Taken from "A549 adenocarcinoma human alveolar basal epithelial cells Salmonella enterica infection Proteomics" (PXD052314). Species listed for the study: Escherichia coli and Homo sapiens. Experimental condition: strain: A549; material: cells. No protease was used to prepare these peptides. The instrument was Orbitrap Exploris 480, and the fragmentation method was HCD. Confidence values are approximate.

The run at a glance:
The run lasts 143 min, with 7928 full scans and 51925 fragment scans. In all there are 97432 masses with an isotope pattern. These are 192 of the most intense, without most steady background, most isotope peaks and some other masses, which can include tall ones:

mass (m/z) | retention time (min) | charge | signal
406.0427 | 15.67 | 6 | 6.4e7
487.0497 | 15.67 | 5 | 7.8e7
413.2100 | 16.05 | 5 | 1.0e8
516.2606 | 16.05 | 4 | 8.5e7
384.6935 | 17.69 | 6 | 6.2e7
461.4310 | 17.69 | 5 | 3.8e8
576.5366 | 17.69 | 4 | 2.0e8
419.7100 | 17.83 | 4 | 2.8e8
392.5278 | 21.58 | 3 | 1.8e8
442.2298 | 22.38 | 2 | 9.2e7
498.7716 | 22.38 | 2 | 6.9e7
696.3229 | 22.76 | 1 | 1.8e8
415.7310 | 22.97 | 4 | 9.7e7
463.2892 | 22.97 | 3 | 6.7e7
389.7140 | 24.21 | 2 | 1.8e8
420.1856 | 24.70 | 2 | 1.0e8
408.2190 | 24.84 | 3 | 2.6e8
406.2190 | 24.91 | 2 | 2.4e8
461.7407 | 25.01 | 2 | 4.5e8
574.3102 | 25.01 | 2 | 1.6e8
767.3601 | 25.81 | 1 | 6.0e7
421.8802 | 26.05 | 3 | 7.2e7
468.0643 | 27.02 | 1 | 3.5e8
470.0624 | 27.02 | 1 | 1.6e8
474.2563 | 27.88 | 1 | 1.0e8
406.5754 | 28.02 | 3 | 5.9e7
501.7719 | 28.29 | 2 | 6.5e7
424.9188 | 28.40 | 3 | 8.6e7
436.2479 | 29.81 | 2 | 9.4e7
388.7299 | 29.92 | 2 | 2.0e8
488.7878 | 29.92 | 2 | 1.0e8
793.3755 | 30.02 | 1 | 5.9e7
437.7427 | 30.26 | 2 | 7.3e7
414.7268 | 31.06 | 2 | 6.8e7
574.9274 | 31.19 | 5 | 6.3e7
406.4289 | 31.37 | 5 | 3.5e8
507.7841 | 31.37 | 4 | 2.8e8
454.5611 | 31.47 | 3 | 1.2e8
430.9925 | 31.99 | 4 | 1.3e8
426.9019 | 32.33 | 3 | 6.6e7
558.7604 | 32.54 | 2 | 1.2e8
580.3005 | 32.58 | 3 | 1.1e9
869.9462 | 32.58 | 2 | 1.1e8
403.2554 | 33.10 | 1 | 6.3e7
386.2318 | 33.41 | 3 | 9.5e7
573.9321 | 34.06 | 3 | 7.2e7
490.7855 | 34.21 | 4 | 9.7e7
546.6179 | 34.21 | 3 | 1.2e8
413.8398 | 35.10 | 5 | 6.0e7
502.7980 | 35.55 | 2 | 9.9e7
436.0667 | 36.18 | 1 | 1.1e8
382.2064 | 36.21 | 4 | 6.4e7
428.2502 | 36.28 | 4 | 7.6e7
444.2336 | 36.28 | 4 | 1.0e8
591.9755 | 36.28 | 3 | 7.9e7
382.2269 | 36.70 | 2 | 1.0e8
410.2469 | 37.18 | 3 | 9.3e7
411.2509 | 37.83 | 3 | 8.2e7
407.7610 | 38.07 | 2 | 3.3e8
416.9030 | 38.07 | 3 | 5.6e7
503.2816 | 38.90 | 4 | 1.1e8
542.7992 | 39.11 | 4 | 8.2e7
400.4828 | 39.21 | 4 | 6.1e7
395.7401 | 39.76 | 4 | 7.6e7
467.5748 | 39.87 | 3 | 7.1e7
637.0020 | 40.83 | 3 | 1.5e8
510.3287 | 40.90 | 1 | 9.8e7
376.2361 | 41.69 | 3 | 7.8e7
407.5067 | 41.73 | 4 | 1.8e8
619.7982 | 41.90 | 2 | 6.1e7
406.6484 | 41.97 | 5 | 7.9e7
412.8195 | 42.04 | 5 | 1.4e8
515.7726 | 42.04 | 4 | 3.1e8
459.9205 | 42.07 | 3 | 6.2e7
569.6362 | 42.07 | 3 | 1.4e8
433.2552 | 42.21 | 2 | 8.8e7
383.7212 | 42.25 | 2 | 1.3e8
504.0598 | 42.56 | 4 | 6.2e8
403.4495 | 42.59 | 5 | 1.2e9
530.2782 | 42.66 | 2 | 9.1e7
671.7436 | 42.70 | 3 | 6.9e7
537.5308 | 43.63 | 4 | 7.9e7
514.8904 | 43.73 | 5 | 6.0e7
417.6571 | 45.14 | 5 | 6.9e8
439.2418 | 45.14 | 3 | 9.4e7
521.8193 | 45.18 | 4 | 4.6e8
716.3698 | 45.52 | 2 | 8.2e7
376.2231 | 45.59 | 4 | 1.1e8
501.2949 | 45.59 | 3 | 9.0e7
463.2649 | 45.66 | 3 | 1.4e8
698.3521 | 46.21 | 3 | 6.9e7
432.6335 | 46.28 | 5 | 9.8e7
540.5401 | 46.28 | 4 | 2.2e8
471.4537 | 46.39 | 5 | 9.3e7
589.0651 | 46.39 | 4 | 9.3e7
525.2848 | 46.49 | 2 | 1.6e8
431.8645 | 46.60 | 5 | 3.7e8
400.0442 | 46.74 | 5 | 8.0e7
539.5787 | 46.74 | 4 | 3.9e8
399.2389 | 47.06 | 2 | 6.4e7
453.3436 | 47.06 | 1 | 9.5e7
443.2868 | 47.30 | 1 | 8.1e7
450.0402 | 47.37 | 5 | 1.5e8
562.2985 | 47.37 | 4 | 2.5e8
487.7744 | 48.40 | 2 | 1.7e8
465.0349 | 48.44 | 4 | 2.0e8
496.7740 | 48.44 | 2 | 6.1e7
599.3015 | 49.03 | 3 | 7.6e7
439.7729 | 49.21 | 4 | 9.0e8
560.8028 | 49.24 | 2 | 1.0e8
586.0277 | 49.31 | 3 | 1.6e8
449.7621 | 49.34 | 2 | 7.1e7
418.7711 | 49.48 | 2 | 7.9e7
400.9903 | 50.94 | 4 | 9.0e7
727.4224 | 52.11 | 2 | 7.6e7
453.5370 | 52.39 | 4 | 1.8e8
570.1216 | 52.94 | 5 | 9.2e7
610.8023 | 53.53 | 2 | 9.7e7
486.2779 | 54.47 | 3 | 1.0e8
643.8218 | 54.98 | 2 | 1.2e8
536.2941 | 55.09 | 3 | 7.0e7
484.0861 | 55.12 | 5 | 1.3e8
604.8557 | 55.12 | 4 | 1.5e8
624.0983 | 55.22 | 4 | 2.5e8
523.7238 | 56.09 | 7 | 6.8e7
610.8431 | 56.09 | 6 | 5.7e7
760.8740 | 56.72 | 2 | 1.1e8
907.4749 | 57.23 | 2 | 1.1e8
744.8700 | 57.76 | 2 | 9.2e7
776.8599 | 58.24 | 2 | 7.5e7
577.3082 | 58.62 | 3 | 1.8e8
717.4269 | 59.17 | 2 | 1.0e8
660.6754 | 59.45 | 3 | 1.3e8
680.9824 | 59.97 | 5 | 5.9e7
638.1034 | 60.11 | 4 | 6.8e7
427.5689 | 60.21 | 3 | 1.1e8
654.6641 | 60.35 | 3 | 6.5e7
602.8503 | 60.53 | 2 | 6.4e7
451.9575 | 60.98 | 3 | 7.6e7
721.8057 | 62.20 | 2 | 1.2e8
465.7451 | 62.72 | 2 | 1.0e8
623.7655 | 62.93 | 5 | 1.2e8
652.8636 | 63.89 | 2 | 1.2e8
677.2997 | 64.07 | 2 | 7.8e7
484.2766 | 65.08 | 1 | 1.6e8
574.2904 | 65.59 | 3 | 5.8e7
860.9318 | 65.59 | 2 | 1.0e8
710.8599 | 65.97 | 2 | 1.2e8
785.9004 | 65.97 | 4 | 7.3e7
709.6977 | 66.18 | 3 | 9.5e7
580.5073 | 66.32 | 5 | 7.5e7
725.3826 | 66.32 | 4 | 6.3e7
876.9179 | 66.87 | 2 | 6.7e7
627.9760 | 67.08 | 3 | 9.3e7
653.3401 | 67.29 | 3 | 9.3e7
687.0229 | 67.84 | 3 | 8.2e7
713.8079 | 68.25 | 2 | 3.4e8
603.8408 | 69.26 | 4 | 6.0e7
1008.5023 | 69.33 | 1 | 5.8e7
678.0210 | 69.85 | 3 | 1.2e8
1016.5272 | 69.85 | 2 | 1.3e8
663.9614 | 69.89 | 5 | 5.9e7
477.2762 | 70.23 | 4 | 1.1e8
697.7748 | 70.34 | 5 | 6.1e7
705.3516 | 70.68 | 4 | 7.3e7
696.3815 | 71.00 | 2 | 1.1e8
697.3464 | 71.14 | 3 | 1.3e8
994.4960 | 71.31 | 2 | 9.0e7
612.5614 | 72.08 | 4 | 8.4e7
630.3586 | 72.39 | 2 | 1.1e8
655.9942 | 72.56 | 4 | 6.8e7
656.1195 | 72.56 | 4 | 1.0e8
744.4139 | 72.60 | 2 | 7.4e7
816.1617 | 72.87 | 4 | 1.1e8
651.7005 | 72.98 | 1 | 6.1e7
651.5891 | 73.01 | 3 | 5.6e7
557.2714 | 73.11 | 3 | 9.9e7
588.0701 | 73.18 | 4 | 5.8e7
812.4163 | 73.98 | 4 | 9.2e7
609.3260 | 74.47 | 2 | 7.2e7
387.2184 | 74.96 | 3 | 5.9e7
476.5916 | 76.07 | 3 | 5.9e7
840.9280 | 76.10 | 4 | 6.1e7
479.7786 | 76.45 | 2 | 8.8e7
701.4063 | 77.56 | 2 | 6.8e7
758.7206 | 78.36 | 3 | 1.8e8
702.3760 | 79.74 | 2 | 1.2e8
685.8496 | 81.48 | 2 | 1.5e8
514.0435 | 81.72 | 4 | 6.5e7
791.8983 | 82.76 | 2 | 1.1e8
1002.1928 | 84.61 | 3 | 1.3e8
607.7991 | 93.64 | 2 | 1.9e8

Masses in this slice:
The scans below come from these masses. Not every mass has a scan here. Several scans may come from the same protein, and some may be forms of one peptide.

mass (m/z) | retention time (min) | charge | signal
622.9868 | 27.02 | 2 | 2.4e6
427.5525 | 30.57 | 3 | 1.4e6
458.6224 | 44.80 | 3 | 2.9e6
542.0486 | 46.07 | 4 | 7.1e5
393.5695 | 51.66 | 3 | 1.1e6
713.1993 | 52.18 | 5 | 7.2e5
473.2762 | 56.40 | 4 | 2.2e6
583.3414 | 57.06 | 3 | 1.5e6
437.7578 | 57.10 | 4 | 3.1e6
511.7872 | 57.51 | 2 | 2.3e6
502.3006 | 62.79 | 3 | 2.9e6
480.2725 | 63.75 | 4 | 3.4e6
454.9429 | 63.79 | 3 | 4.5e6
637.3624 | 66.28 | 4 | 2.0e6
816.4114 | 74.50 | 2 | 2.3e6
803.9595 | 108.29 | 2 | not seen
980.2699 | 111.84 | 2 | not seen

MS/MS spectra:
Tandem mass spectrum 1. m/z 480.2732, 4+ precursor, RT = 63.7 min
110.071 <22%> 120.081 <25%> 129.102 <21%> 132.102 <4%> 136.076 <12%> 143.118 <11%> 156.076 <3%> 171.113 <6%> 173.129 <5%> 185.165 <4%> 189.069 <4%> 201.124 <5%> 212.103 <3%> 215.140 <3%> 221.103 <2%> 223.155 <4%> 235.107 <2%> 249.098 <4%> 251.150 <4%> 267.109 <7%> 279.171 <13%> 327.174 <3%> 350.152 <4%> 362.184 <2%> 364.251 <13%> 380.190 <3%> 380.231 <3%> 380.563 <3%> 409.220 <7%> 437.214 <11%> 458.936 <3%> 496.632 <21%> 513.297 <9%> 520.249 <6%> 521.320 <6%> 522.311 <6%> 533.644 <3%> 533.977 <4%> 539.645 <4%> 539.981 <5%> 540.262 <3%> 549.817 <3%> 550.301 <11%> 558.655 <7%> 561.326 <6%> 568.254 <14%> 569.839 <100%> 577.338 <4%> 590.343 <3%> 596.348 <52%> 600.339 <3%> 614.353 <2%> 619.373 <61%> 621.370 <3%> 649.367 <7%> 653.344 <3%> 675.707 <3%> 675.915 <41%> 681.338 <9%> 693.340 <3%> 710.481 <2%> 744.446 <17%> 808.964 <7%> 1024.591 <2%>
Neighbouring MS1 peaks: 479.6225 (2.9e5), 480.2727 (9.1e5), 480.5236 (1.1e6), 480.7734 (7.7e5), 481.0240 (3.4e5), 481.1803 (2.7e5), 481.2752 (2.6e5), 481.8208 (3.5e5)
Call: MGLEHIVPNAELRGRLL (confidence 0.99)
Peak assignments:
132.102,y1
364.251,y6(2+)
569.839,y10(2+)
380.231,y10(3+)
619.373,y11(2+)
675.915,y12(2+)
744.446,y13(2+)
496.632,y13(3+)
808.964,y14(2+)
539.645,y14(3+)
577.338,y15(3+)
596.348,y16(3+)
189.069,b2
568.254,b5
681.338,b6
1024.591,y9-NH3
561.326,y10-NH3(2+)
540.262,a5
653.344,a6
143.118,int. GL-CO
171.113,int. GL
212.103,int. PN
223.155,int. HI-CO
249.098,int. EH-H2O
251.150,int. HI
267.109,int. EH
362.184,int. LEH-H2O
380.190,int. LEH
437.214,int. GLEH
110.071,imm. H
380.563,y10(3+) 13C
539.981,y14(3+) 13C

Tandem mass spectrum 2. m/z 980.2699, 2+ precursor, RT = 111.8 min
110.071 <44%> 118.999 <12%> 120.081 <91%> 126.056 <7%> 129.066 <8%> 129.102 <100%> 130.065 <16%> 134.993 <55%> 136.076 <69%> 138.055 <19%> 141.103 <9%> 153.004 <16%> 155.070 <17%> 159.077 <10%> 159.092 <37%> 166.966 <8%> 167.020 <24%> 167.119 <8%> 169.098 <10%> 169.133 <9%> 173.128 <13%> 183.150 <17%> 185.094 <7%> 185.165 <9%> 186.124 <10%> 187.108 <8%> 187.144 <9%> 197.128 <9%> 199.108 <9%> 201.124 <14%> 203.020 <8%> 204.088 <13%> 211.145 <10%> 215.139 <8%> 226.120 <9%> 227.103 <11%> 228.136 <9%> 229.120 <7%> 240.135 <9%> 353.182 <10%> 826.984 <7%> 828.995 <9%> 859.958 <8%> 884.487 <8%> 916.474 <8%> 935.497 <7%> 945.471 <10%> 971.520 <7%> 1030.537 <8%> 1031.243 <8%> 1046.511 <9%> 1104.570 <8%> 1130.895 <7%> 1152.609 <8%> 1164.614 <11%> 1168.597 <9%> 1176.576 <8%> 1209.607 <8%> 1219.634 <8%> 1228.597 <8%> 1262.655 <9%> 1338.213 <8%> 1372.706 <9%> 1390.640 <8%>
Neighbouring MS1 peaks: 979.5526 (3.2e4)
Call: unknown

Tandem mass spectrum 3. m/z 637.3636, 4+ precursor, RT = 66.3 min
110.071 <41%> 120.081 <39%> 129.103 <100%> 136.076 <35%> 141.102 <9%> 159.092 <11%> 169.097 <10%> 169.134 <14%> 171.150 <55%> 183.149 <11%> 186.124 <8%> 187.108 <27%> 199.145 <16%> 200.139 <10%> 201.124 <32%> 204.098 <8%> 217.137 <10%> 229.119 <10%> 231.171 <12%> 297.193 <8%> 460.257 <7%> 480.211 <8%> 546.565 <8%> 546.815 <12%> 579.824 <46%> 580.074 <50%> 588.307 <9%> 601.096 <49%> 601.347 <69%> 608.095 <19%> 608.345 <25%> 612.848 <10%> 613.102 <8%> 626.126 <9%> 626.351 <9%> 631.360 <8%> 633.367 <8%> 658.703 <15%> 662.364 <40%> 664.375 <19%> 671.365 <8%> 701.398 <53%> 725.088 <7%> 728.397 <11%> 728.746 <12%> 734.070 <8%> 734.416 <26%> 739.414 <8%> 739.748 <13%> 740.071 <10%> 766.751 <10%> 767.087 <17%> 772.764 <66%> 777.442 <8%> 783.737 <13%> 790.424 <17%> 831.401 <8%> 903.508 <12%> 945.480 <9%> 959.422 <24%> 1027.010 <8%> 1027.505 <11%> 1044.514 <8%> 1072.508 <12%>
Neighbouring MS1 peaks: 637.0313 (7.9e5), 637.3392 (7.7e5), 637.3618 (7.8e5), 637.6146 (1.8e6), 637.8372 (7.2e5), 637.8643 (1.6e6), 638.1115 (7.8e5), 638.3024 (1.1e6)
Call: not identified

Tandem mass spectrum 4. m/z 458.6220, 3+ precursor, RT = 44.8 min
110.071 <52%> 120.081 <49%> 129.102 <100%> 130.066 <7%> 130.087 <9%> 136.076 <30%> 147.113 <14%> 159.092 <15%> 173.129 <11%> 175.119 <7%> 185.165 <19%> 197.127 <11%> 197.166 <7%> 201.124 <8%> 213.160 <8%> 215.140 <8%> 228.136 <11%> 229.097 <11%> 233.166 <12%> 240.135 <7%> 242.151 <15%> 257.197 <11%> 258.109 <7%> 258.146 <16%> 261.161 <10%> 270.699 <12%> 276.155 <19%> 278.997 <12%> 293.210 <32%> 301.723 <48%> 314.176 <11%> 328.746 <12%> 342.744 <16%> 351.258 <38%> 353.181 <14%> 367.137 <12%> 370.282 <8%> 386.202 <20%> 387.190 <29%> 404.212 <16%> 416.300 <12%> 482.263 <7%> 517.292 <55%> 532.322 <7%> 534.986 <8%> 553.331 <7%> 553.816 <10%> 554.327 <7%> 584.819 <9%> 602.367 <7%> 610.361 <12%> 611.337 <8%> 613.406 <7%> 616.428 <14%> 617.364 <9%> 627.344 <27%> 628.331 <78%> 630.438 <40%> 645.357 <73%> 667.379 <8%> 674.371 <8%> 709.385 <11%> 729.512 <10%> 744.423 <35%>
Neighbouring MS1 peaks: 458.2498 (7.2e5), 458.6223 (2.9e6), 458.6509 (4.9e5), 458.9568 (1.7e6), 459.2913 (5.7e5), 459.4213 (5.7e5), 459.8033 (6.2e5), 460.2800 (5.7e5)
Call: KKLFLVQLQEK (confidence 0.99)
Peak assignments:
147.113,y1
276.155,y2
404.212,y3
517.292,y4
645.357,y5
744.423,y6
257.197,b2
129.102,b2(2+)
370.282,b3
630.438,b5
130.087,y1-NH3
258.146,y2-H2O
130.066,y2-NH3(2+)
386.202,y3-H2O
387.190,y3-NH3
627.344,y5-H2O
628.331,y5-NH3
314.176,y5-H2O(2+)
613.406,b5-NH3
185.165,int. LV-CO
213.160,int. LV
228.136,int. VQ
233.166,int. LF-CO
242.151,int. QL
258.109,int. QE
261.161,int. LF
120.081,imm. F

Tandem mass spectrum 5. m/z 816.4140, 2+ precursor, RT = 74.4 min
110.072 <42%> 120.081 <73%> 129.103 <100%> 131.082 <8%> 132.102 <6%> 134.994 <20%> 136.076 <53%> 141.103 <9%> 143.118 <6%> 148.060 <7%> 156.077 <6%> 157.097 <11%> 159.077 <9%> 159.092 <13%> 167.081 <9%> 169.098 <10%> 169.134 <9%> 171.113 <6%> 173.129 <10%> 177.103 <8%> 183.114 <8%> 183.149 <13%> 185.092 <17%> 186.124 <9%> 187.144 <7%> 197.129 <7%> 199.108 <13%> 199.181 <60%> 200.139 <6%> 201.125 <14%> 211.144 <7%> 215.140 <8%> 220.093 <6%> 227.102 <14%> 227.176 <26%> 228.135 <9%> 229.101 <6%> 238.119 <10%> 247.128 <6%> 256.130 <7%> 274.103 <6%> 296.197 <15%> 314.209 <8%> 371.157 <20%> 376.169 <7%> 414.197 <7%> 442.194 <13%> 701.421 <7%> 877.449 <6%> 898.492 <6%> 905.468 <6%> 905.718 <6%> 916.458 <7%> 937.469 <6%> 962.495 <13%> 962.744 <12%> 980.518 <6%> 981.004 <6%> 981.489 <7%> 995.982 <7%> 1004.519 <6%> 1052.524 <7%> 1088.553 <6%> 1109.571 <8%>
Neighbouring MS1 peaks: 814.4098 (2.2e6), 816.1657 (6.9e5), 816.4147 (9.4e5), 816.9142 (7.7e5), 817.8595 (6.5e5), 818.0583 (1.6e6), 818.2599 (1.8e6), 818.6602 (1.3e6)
Call: none found

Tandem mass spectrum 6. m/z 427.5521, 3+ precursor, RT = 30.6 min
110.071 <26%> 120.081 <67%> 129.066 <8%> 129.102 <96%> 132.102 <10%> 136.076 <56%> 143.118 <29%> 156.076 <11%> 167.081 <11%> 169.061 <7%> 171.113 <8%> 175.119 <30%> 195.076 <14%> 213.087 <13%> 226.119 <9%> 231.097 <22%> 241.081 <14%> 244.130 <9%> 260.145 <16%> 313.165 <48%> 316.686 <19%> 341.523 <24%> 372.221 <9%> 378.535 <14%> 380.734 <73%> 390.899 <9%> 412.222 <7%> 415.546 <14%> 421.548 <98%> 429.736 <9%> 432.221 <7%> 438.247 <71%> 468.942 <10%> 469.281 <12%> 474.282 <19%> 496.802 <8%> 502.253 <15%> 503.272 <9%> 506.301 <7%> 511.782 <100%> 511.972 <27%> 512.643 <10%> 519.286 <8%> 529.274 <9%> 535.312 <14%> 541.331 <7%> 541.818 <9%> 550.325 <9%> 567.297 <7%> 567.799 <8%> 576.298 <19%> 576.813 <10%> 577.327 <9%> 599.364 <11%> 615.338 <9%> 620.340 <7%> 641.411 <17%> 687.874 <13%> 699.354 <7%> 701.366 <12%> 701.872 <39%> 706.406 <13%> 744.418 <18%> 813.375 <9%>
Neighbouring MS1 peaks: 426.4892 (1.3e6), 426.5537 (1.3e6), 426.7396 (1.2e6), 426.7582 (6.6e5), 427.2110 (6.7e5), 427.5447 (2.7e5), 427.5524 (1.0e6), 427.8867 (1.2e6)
Call: EEFDKIGMRR (confidence 0.99)
Peak assignments:
175.119,y1
519.286,y4
260.145,y4(2+)
316.686,y5(2+)
380.734,y6(2+)
438.247,y7(2+)
511.782,y8(2+)
341.523,y8(3+)
576.298,y9(2+)
502.253,y4-NH3
615.338,y5-NH3
372.221,y6-NH3(2+)
429.736,y7-NH3(2+)
503.272,y8-NH3(2+)
567.297,y9-H2O(2+)
241.081,b2-H2O
231.097,a2
421.548,p-H2O(3+)
143.118,int. IG-CO
171.113,int. IG
244.130,int. DK
120.081,imm. F
567.799,y9-H2O(2+) 13C

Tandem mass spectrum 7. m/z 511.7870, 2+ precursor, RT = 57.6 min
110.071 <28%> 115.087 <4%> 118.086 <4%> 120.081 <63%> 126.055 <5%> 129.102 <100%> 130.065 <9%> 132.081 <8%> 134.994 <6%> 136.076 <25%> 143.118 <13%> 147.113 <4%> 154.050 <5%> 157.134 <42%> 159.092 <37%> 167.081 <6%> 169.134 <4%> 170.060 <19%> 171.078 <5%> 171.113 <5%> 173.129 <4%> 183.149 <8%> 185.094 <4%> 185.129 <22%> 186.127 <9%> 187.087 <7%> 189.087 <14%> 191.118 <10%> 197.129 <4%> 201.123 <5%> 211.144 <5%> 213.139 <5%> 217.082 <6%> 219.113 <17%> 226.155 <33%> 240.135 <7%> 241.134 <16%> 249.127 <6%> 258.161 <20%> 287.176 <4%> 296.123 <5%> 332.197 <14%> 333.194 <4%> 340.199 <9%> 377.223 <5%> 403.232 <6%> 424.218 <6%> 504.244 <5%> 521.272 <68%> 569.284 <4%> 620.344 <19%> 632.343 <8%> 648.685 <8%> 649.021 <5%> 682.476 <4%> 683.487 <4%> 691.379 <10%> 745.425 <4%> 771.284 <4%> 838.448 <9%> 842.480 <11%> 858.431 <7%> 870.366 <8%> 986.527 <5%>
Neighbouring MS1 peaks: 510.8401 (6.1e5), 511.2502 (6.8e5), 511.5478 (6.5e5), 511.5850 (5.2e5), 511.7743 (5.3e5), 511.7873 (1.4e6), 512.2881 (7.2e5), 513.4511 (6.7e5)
Call: ALFAVPKNY (confidence 0.99)
Peak assignments:
296.123,y2
424.218,y3
521.272,y4
620.344,y5
691.379,y6
838.448,y7
185.129,b2
332.197,b3
403.232,b4
504.244,y4-NH3
157.134,a2
340.199,int. PKN
120.081,imm. F
136.076,imm. Y

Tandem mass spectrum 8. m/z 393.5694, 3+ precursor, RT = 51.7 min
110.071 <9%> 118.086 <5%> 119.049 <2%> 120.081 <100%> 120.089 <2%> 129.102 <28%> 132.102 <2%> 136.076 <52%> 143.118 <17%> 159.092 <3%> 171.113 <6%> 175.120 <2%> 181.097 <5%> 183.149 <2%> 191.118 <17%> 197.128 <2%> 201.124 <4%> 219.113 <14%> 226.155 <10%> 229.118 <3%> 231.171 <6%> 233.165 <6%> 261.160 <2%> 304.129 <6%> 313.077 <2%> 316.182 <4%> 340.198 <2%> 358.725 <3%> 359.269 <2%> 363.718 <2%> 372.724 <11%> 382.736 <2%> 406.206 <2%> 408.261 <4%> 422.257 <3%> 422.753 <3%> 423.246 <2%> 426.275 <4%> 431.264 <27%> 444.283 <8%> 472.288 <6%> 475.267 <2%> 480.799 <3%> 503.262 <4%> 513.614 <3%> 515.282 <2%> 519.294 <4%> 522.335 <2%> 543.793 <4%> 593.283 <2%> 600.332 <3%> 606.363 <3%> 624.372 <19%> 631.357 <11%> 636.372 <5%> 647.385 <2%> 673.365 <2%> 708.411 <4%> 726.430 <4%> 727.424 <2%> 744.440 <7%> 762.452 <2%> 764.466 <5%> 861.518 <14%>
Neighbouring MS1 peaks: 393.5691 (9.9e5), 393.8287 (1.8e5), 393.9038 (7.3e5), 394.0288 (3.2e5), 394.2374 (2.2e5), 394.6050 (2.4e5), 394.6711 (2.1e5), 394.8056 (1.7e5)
Call: FAVPKNYKLV (confidence 0.99)
Peak assignments:
118.086,y1
231.171,y2
359.269,y3
636.372,y5
764.466,y6
382.736,y6(2+)
861.518,y7
431.264,y7(2+)
480.799,y8(2+)
219.113,b2
422.753,y7-NH3(2+)
472.288,y8-NH3(2+)
191.118,a2
143.118,int. AV-CO
171.113,int. AV
197.128,int. VP
226.155,int. PK
340.198,int. PKN
406.206,int. KNY
503.262,int. PKNY
519.294,int. NYKL
631.357,int. PKNYK
744.440,int. PKNYKL
120.081,imm. F
136.076,imm. Y

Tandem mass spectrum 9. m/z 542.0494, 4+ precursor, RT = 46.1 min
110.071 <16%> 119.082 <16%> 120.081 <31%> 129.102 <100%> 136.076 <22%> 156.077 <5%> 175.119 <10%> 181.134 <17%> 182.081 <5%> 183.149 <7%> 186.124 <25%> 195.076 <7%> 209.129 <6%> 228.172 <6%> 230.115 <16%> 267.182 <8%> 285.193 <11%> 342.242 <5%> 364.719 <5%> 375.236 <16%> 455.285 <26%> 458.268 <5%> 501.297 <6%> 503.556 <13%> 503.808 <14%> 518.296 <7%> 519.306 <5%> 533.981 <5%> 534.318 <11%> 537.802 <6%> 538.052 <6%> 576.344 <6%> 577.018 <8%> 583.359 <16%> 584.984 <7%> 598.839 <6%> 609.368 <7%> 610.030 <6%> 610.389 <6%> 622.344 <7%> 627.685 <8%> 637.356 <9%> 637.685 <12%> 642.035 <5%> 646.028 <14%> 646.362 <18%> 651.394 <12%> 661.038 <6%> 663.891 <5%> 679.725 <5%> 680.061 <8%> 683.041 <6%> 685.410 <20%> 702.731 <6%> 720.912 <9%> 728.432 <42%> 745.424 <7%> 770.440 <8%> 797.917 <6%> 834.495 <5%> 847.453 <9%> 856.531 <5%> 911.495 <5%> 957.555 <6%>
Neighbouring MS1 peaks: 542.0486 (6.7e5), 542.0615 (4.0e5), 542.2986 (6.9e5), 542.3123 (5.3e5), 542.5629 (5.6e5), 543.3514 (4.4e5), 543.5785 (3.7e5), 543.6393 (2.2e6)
Call: TQFGNKYIQQTKPLTLER (confidence 0.99)
Peak assignments:
175.119,y1
209.129,y3(2+)
518.296,y4
728.432,y6
364.719,y6(2+)
856.531,y7
663.891,y11(2+)
745.424,y12(2+)
646.028,y16(3+)
230.115,b2
534.318,y9-H2O(2+)
598.839,y10-NH3(2+)
537.802,p-NH3(4+)
120.081,imm. F
136.076,imm. Y
538.052,p-NH3(4+) 13C
646.362,y16(3+) 13C

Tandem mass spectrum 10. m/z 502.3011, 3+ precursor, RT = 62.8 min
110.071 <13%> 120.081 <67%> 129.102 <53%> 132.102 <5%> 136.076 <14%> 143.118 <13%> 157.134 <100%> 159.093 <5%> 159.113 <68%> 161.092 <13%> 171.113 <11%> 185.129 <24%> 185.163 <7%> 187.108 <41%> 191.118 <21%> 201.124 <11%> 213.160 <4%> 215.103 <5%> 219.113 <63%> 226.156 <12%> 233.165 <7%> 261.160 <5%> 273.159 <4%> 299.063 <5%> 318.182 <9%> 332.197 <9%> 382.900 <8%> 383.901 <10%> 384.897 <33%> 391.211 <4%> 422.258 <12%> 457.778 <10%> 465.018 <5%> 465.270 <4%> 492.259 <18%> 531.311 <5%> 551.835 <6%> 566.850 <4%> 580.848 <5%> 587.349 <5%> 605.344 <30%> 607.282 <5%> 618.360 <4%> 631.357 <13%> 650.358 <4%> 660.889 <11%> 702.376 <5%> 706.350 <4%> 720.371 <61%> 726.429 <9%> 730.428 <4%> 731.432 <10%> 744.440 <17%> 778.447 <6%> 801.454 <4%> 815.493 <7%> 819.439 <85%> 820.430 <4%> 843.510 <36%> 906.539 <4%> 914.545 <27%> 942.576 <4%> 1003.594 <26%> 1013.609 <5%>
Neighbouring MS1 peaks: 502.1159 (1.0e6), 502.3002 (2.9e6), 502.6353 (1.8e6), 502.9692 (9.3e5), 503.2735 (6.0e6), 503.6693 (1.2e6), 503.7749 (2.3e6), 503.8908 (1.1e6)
Relative to scan 7, this peptide measures about 482.32 Da heavier. Shared peaks include scan 7's b2 and b3. Shifted by that mass: scan 7's y2 to 778.447 (y7 here), y3 to 906.539 (y8 here), y4 to 1003.594 (y9 here).
Call: ALFAVPKNYKLVAA (confidence 0.99)
Peak assignments:
161.092,y2
778.447,y7
906.539,y8
1003.594,y9
551.835,y10(2+)
587.349,y11(2+)
660.889,y12(2+)
185.129,b2
332.197,b3
157.134,a2
318.182,int. FAV
631.357,int. PKNYK
744.440,int. PKNYKL
120.081,imm. F
136.076,imm. Y
Probably mixed in: SVVDLTCRL (2+, m/z 503.27): y1 132.102, b2 187.108, y3 391.211, y4 492.259, y5 605.344, y6 720.371, y7 819.439

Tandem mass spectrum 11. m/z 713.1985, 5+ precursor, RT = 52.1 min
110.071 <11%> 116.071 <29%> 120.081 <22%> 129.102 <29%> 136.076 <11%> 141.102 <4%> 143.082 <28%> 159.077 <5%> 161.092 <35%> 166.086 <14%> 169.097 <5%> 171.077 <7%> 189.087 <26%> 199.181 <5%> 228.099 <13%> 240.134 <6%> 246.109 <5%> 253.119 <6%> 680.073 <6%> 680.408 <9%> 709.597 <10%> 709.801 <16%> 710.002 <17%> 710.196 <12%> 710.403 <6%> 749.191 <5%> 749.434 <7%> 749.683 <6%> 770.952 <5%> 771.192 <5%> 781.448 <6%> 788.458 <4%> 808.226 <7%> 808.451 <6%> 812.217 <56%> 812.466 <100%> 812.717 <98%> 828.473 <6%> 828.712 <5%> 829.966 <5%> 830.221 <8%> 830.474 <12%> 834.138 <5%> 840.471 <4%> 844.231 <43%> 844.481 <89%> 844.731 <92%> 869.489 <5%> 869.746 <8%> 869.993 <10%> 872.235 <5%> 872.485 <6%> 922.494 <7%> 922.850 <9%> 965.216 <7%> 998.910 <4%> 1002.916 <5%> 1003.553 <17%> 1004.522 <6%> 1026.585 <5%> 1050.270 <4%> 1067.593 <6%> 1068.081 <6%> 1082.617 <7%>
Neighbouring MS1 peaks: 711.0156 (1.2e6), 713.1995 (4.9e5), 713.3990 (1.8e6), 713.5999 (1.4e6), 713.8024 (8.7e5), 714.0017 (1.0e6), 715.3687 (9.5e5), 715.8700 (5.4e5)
Call: none found

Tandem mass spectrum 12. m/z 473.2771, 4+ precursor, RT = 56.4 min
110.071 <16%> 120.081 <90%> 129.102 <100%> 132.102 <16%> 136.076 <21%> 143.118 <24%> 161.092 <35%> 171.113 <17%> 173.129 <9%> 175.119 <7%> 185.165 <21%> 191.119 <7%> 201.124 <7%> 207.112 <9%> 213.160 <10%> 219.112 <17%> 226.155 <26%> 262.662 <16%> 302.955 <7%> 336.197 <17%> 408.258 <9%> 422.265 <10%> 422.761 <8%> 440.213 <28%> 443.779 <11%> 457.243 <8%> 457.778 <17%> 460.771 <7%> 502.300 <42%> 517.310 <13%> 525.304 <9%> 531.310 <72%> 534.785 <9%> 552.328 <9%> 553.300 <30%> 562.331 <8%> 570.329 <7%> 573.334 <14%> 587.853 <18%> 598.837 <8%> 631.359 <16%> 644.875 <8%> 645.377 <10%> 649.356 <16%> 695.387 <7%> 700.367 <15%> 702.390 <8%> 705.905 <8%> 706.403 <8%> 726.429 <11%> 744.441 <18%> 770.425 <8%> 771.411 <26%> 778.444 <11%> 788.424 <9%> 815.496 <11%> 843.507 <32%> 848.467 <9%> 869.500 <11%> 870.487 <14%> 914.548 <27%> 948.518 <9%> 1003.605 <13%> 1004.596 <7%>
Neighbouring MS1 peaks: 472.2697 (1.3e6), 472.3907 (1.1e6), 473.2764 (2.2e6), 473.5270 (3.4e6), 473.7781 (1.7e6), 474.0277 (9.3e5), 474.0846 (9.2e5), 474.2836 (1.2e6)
Relative to scan 10, this peptide measures about 385.20 Da heavier. Recurring here: scan 10's y2, y7 and y9. Moved by the same mass: that scan's b2 to 570.329 (b5 here).
Call: QEKALFAVPKNYKLVAA (confidence 0.90)
Peak assignments:
161.092,y2
778.444,y7
1003.605,y9
502.300,y9(2+)
457.243,b4
570.329,b5
788.424,b7
695.387,b12(2+)
744.441,y14-NH3(2+)
440.213,b4-NH3
553.300,b5-NH3
700.367,b6-NH3
770.425,b7-H2O
771.411,b7-NH3
869.500,b8-H2O
870.487,b8-NH3
631.359,int. PKNYK
120.081,imm. F
136.076,imm. Y

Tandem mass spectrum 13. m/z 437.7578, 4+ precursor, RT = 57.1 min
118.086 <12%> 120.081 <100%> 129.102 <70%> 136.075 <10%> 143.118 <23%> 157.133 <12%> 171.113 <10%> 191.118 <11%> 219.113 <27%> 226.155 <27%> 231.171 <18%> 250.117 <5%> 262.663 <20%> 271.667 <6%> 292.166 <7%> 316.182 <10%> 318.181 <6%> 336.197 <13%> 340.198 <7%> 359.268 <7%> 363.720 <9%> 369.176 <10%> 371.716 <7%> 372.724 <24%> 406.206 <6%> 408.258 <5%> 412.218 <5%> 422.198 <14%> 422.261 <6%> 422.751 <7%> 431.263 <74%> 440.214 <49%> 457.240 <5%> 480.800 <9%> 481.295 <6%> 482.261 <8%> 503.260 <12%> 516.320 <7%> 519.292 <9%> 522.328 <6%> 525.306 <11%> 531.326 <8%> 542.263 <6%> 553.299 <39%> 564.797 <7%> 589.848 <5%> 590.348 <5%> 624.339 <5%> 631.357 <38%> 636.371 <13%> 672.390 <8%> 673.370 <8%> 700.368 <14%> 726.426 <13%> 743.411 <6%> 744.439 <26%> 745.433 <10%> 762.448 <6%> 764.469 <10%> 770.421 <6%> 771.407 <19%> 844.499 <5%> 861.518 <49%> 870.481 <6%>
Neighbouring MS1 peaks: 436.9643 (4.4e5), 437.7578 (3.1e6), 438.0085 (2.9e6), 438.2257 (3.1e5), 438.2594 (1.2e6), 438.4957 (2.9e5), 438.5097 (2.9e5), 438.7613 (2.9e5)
Against scan 12, this peptide measures about 142.08 Da lighter. The peaks in common include scan 12's b4. Moved by the same mass, divided by the ion's charge: scan 12's y7 to 636.371 (y5 here), y9 to 861.518 (y7 here), y9(2+) to 431.263 (y7(2+) here).
Call: QEKALFAVPKNYKLV (confidence 0.99)
Peak assignments:
118.086,y1
231.171,y2
359.268,y3
522.328,y4
636.371,y5
764.469,y6
861.518,y7
431.263,y7(2+)
480.800,y8(2+)
516.320,y9(2+)
589.848,y10(2+)
457.240,b4
844.499,y7-NH3
422.751,y7-NH3(2+)
369.176,b3-NH3
440.214,b4-NH3
553.299,b5-NH3
700.368,b6-NH3
770.421,b7-H2O
771.407,b7-NH3
870.481,b8-NH3
143.118,int. AV-CO
171.113,int. AV
191.118,int. FA-CO
219.113,int. FA
226.155,int. PK
292.166,int. YK
318.181,int. FAV
340.198,int. PKN
406.206,int. KNY
503.260,int. PKNY
519.292,int. NYKL
631.357,int. PKNYK
744.439,int. PKNYKL
120.081,imm. F
136.075,imm. Y
590.348,y10(2+) 13C

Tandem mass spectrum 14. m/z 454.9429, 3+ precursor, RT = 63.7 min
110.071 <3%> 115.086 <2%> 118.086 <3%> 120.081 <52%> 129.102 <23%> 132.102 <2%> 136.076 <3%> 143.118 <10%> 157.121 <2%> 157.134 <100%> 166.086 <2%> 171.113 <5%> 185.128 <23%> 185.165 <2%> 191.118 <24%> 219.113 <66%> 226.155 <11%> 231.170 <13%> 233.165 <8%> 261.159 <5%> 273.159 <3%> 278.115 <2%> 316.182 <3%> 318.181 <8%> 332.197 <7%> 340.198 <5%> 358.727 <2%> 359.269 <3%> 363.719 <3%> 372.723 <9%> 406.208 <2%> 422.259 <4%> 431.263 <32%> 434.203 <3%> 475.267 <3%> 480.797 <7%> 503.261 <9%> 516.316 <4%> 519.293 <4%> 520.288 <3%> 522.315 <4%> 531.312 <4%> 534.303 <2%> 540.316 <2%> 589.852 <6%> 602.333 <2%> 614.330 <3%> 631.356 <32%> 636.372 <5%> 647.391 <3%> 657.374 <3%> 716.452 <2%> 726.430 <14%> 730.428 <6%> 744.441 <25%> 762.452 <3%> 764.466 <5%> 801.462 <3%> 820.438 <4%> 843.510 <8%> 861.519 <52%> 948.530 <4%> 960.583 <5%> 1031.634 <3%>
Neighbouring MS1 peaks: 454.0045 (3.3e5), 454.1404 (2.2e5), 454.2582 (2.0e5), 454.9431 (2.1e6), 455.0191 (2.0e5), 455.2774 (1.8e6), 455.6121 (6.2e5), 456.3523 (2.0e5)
Against scan 10, the neutral mass is about 142.07 Da lighter. Recurring here: scan 10's b2 and b3. Shifted by that mass, divided by the ion's charge: scan 10's y7 to 636.372 (y5 here), y8 to 764.466 (y6 here), y9 to 861.519 (y7 here), y10(2+) to 480.797 (y8(2+) here), y11(2+) to 516.316 (y9(2+) here).
Call: ALFAVPKNYKLV (confidence 0.99)
Peak assignments:
118.086,y1
231.170,y2
359.269,y3
636.372,y5
764.466,y6
861.519,y7
431.263,y7(2+)
960.583,y8
480.797,y8(2+)
1031.634,y9
516.316,y9(2+)
589.852,y10(2+)
185.128,b2
332.197,b3
157.134,a2
143.118,int. AV-CO
171.113,int. AV
191.118,int. FA-CO
219.113,int. FA
226.155,int. PK
233.165,int. LF-CO
261.159,int. LF
278.115,int. NY
318.181,int. FAV
340.198,int. PKN
406.208,int. KNY
503.261,int. PKNY
519.293,int. NYKL
534.303,int. KNYK
631.356,int. PKNYK
744.441,int. PKNYKL
120.081,imm. F
136.076,imm. Y

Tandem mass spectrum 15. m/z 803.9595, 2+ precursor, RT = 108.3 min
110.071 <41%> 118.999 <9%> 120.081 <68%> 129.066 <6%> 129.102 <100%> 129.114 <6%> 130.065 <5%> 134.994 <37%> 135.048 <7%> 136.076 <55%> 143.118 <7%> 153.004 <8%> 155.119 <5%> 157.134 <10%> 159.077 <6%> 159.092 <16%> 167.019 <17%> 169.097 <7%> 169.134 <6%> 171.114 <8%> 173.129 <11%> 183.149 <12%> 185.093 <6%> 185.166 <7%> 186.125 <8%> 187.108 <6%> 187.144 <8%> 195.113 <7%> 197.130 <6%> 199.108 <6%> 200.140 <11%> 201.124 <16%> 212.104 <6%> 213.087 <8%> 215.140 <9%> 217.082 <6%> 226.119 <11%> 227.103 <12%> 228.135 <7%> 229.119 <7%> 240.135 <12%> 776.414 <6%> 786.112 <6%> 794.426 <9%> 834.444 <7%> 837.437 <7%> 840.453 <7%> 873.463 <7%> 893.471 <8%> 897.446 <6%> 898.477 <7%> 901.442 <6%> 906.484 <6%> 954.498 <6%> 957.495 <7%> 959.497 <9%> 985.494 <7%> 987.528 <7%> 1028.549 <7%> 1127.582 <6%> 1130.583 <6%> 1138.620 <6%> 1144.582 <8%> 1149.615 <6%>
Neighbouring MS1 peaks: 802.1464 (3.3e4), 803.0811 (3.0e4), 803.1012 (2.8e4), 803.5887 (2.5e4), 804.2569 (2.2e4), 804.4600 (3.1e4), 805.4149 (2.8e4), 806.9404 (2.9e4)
Call: no peptide assigned

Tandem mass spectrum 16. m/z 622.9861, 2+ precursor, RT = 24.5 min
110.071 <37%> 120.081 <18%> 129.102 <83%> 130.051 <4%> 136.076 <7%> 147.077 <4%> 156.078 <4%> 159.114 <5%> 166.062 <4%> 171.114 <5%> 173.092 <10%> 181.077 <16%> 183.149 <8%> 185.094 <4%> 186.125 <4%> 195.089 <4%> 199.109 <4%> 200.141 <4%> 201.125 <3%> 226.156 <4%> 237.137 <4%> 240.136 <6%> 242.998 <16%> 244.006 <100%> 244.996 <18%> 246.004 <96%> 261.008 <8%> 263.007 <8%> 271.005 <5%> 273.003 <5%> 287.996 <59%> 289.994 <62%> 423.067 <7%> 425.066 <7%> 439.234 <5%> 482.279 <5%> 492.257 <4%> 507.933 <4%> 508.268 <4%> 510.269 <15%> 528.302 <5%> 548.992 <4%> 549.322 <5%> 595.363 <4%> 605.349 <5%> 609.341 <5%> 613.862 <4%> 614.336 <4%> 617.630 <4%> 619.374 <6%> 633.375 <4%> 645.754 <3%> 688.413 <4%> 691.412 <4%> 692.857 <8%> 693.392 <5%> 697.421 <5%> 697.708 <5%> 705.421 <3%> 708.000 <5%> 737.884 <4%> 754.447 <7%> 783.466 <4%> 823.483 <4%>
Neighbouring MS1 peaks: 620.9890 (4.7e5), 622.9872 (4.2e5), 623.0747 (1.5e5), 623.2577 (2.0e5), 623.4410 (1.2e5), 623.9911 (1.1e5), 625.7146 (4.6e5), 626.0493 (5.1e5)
Call: unassigned

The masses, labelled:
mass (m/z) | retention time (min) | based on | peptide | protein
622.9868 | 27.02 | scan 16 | unlabelled | -
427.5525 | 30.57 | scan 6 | EEFDKIGMRR | NUDT21
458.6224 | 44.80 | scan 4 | KKLFLVQLQEK | NUDT21
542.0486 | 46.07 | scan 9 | TQFGNKYIQQTKPLTLER | NUDT21
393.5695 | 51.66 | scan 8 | FAVPKNYKLV | NUDT21
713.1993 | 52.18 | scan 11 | unlabelled | -
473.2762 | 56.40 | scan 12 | QEKALFAVPKNYKLVAA | NUDT21
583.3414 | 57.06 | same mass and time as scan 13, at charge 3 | QEKALFAVPKNYKLV | NUDT21
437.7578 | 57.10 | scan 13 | QEKALFAVPKNYKLV | NUDT21
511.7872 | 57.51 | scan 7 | ALFAVPKNY | NUDT21
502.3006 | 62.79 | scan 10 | ALFAVPKNYKLVAA | NUDT21
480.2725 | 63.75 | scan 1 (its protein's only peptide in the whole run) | MGLEHIVPNAELRGRLL | DUSP1 (rests on one peptide)
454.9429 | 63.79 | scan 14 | ALFAVPKNYKLV | NUDT21
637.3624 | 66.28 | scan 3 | unlabelled | -
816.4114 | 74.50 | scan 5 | unlabelled | -
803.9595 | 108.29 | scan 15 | unlabelled | -
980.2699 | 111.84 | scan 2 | unlabelled | -

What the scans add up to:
- Scans 4, 6, 7, 8, 9, 10, 12, 13 and 14: 9 peptides of Cleavage and polyadenylation specificity factor subunit 5 (NUDT21, O43809). These scans cover residues 18-35, 69-78 and 172-196 of its 227 residues.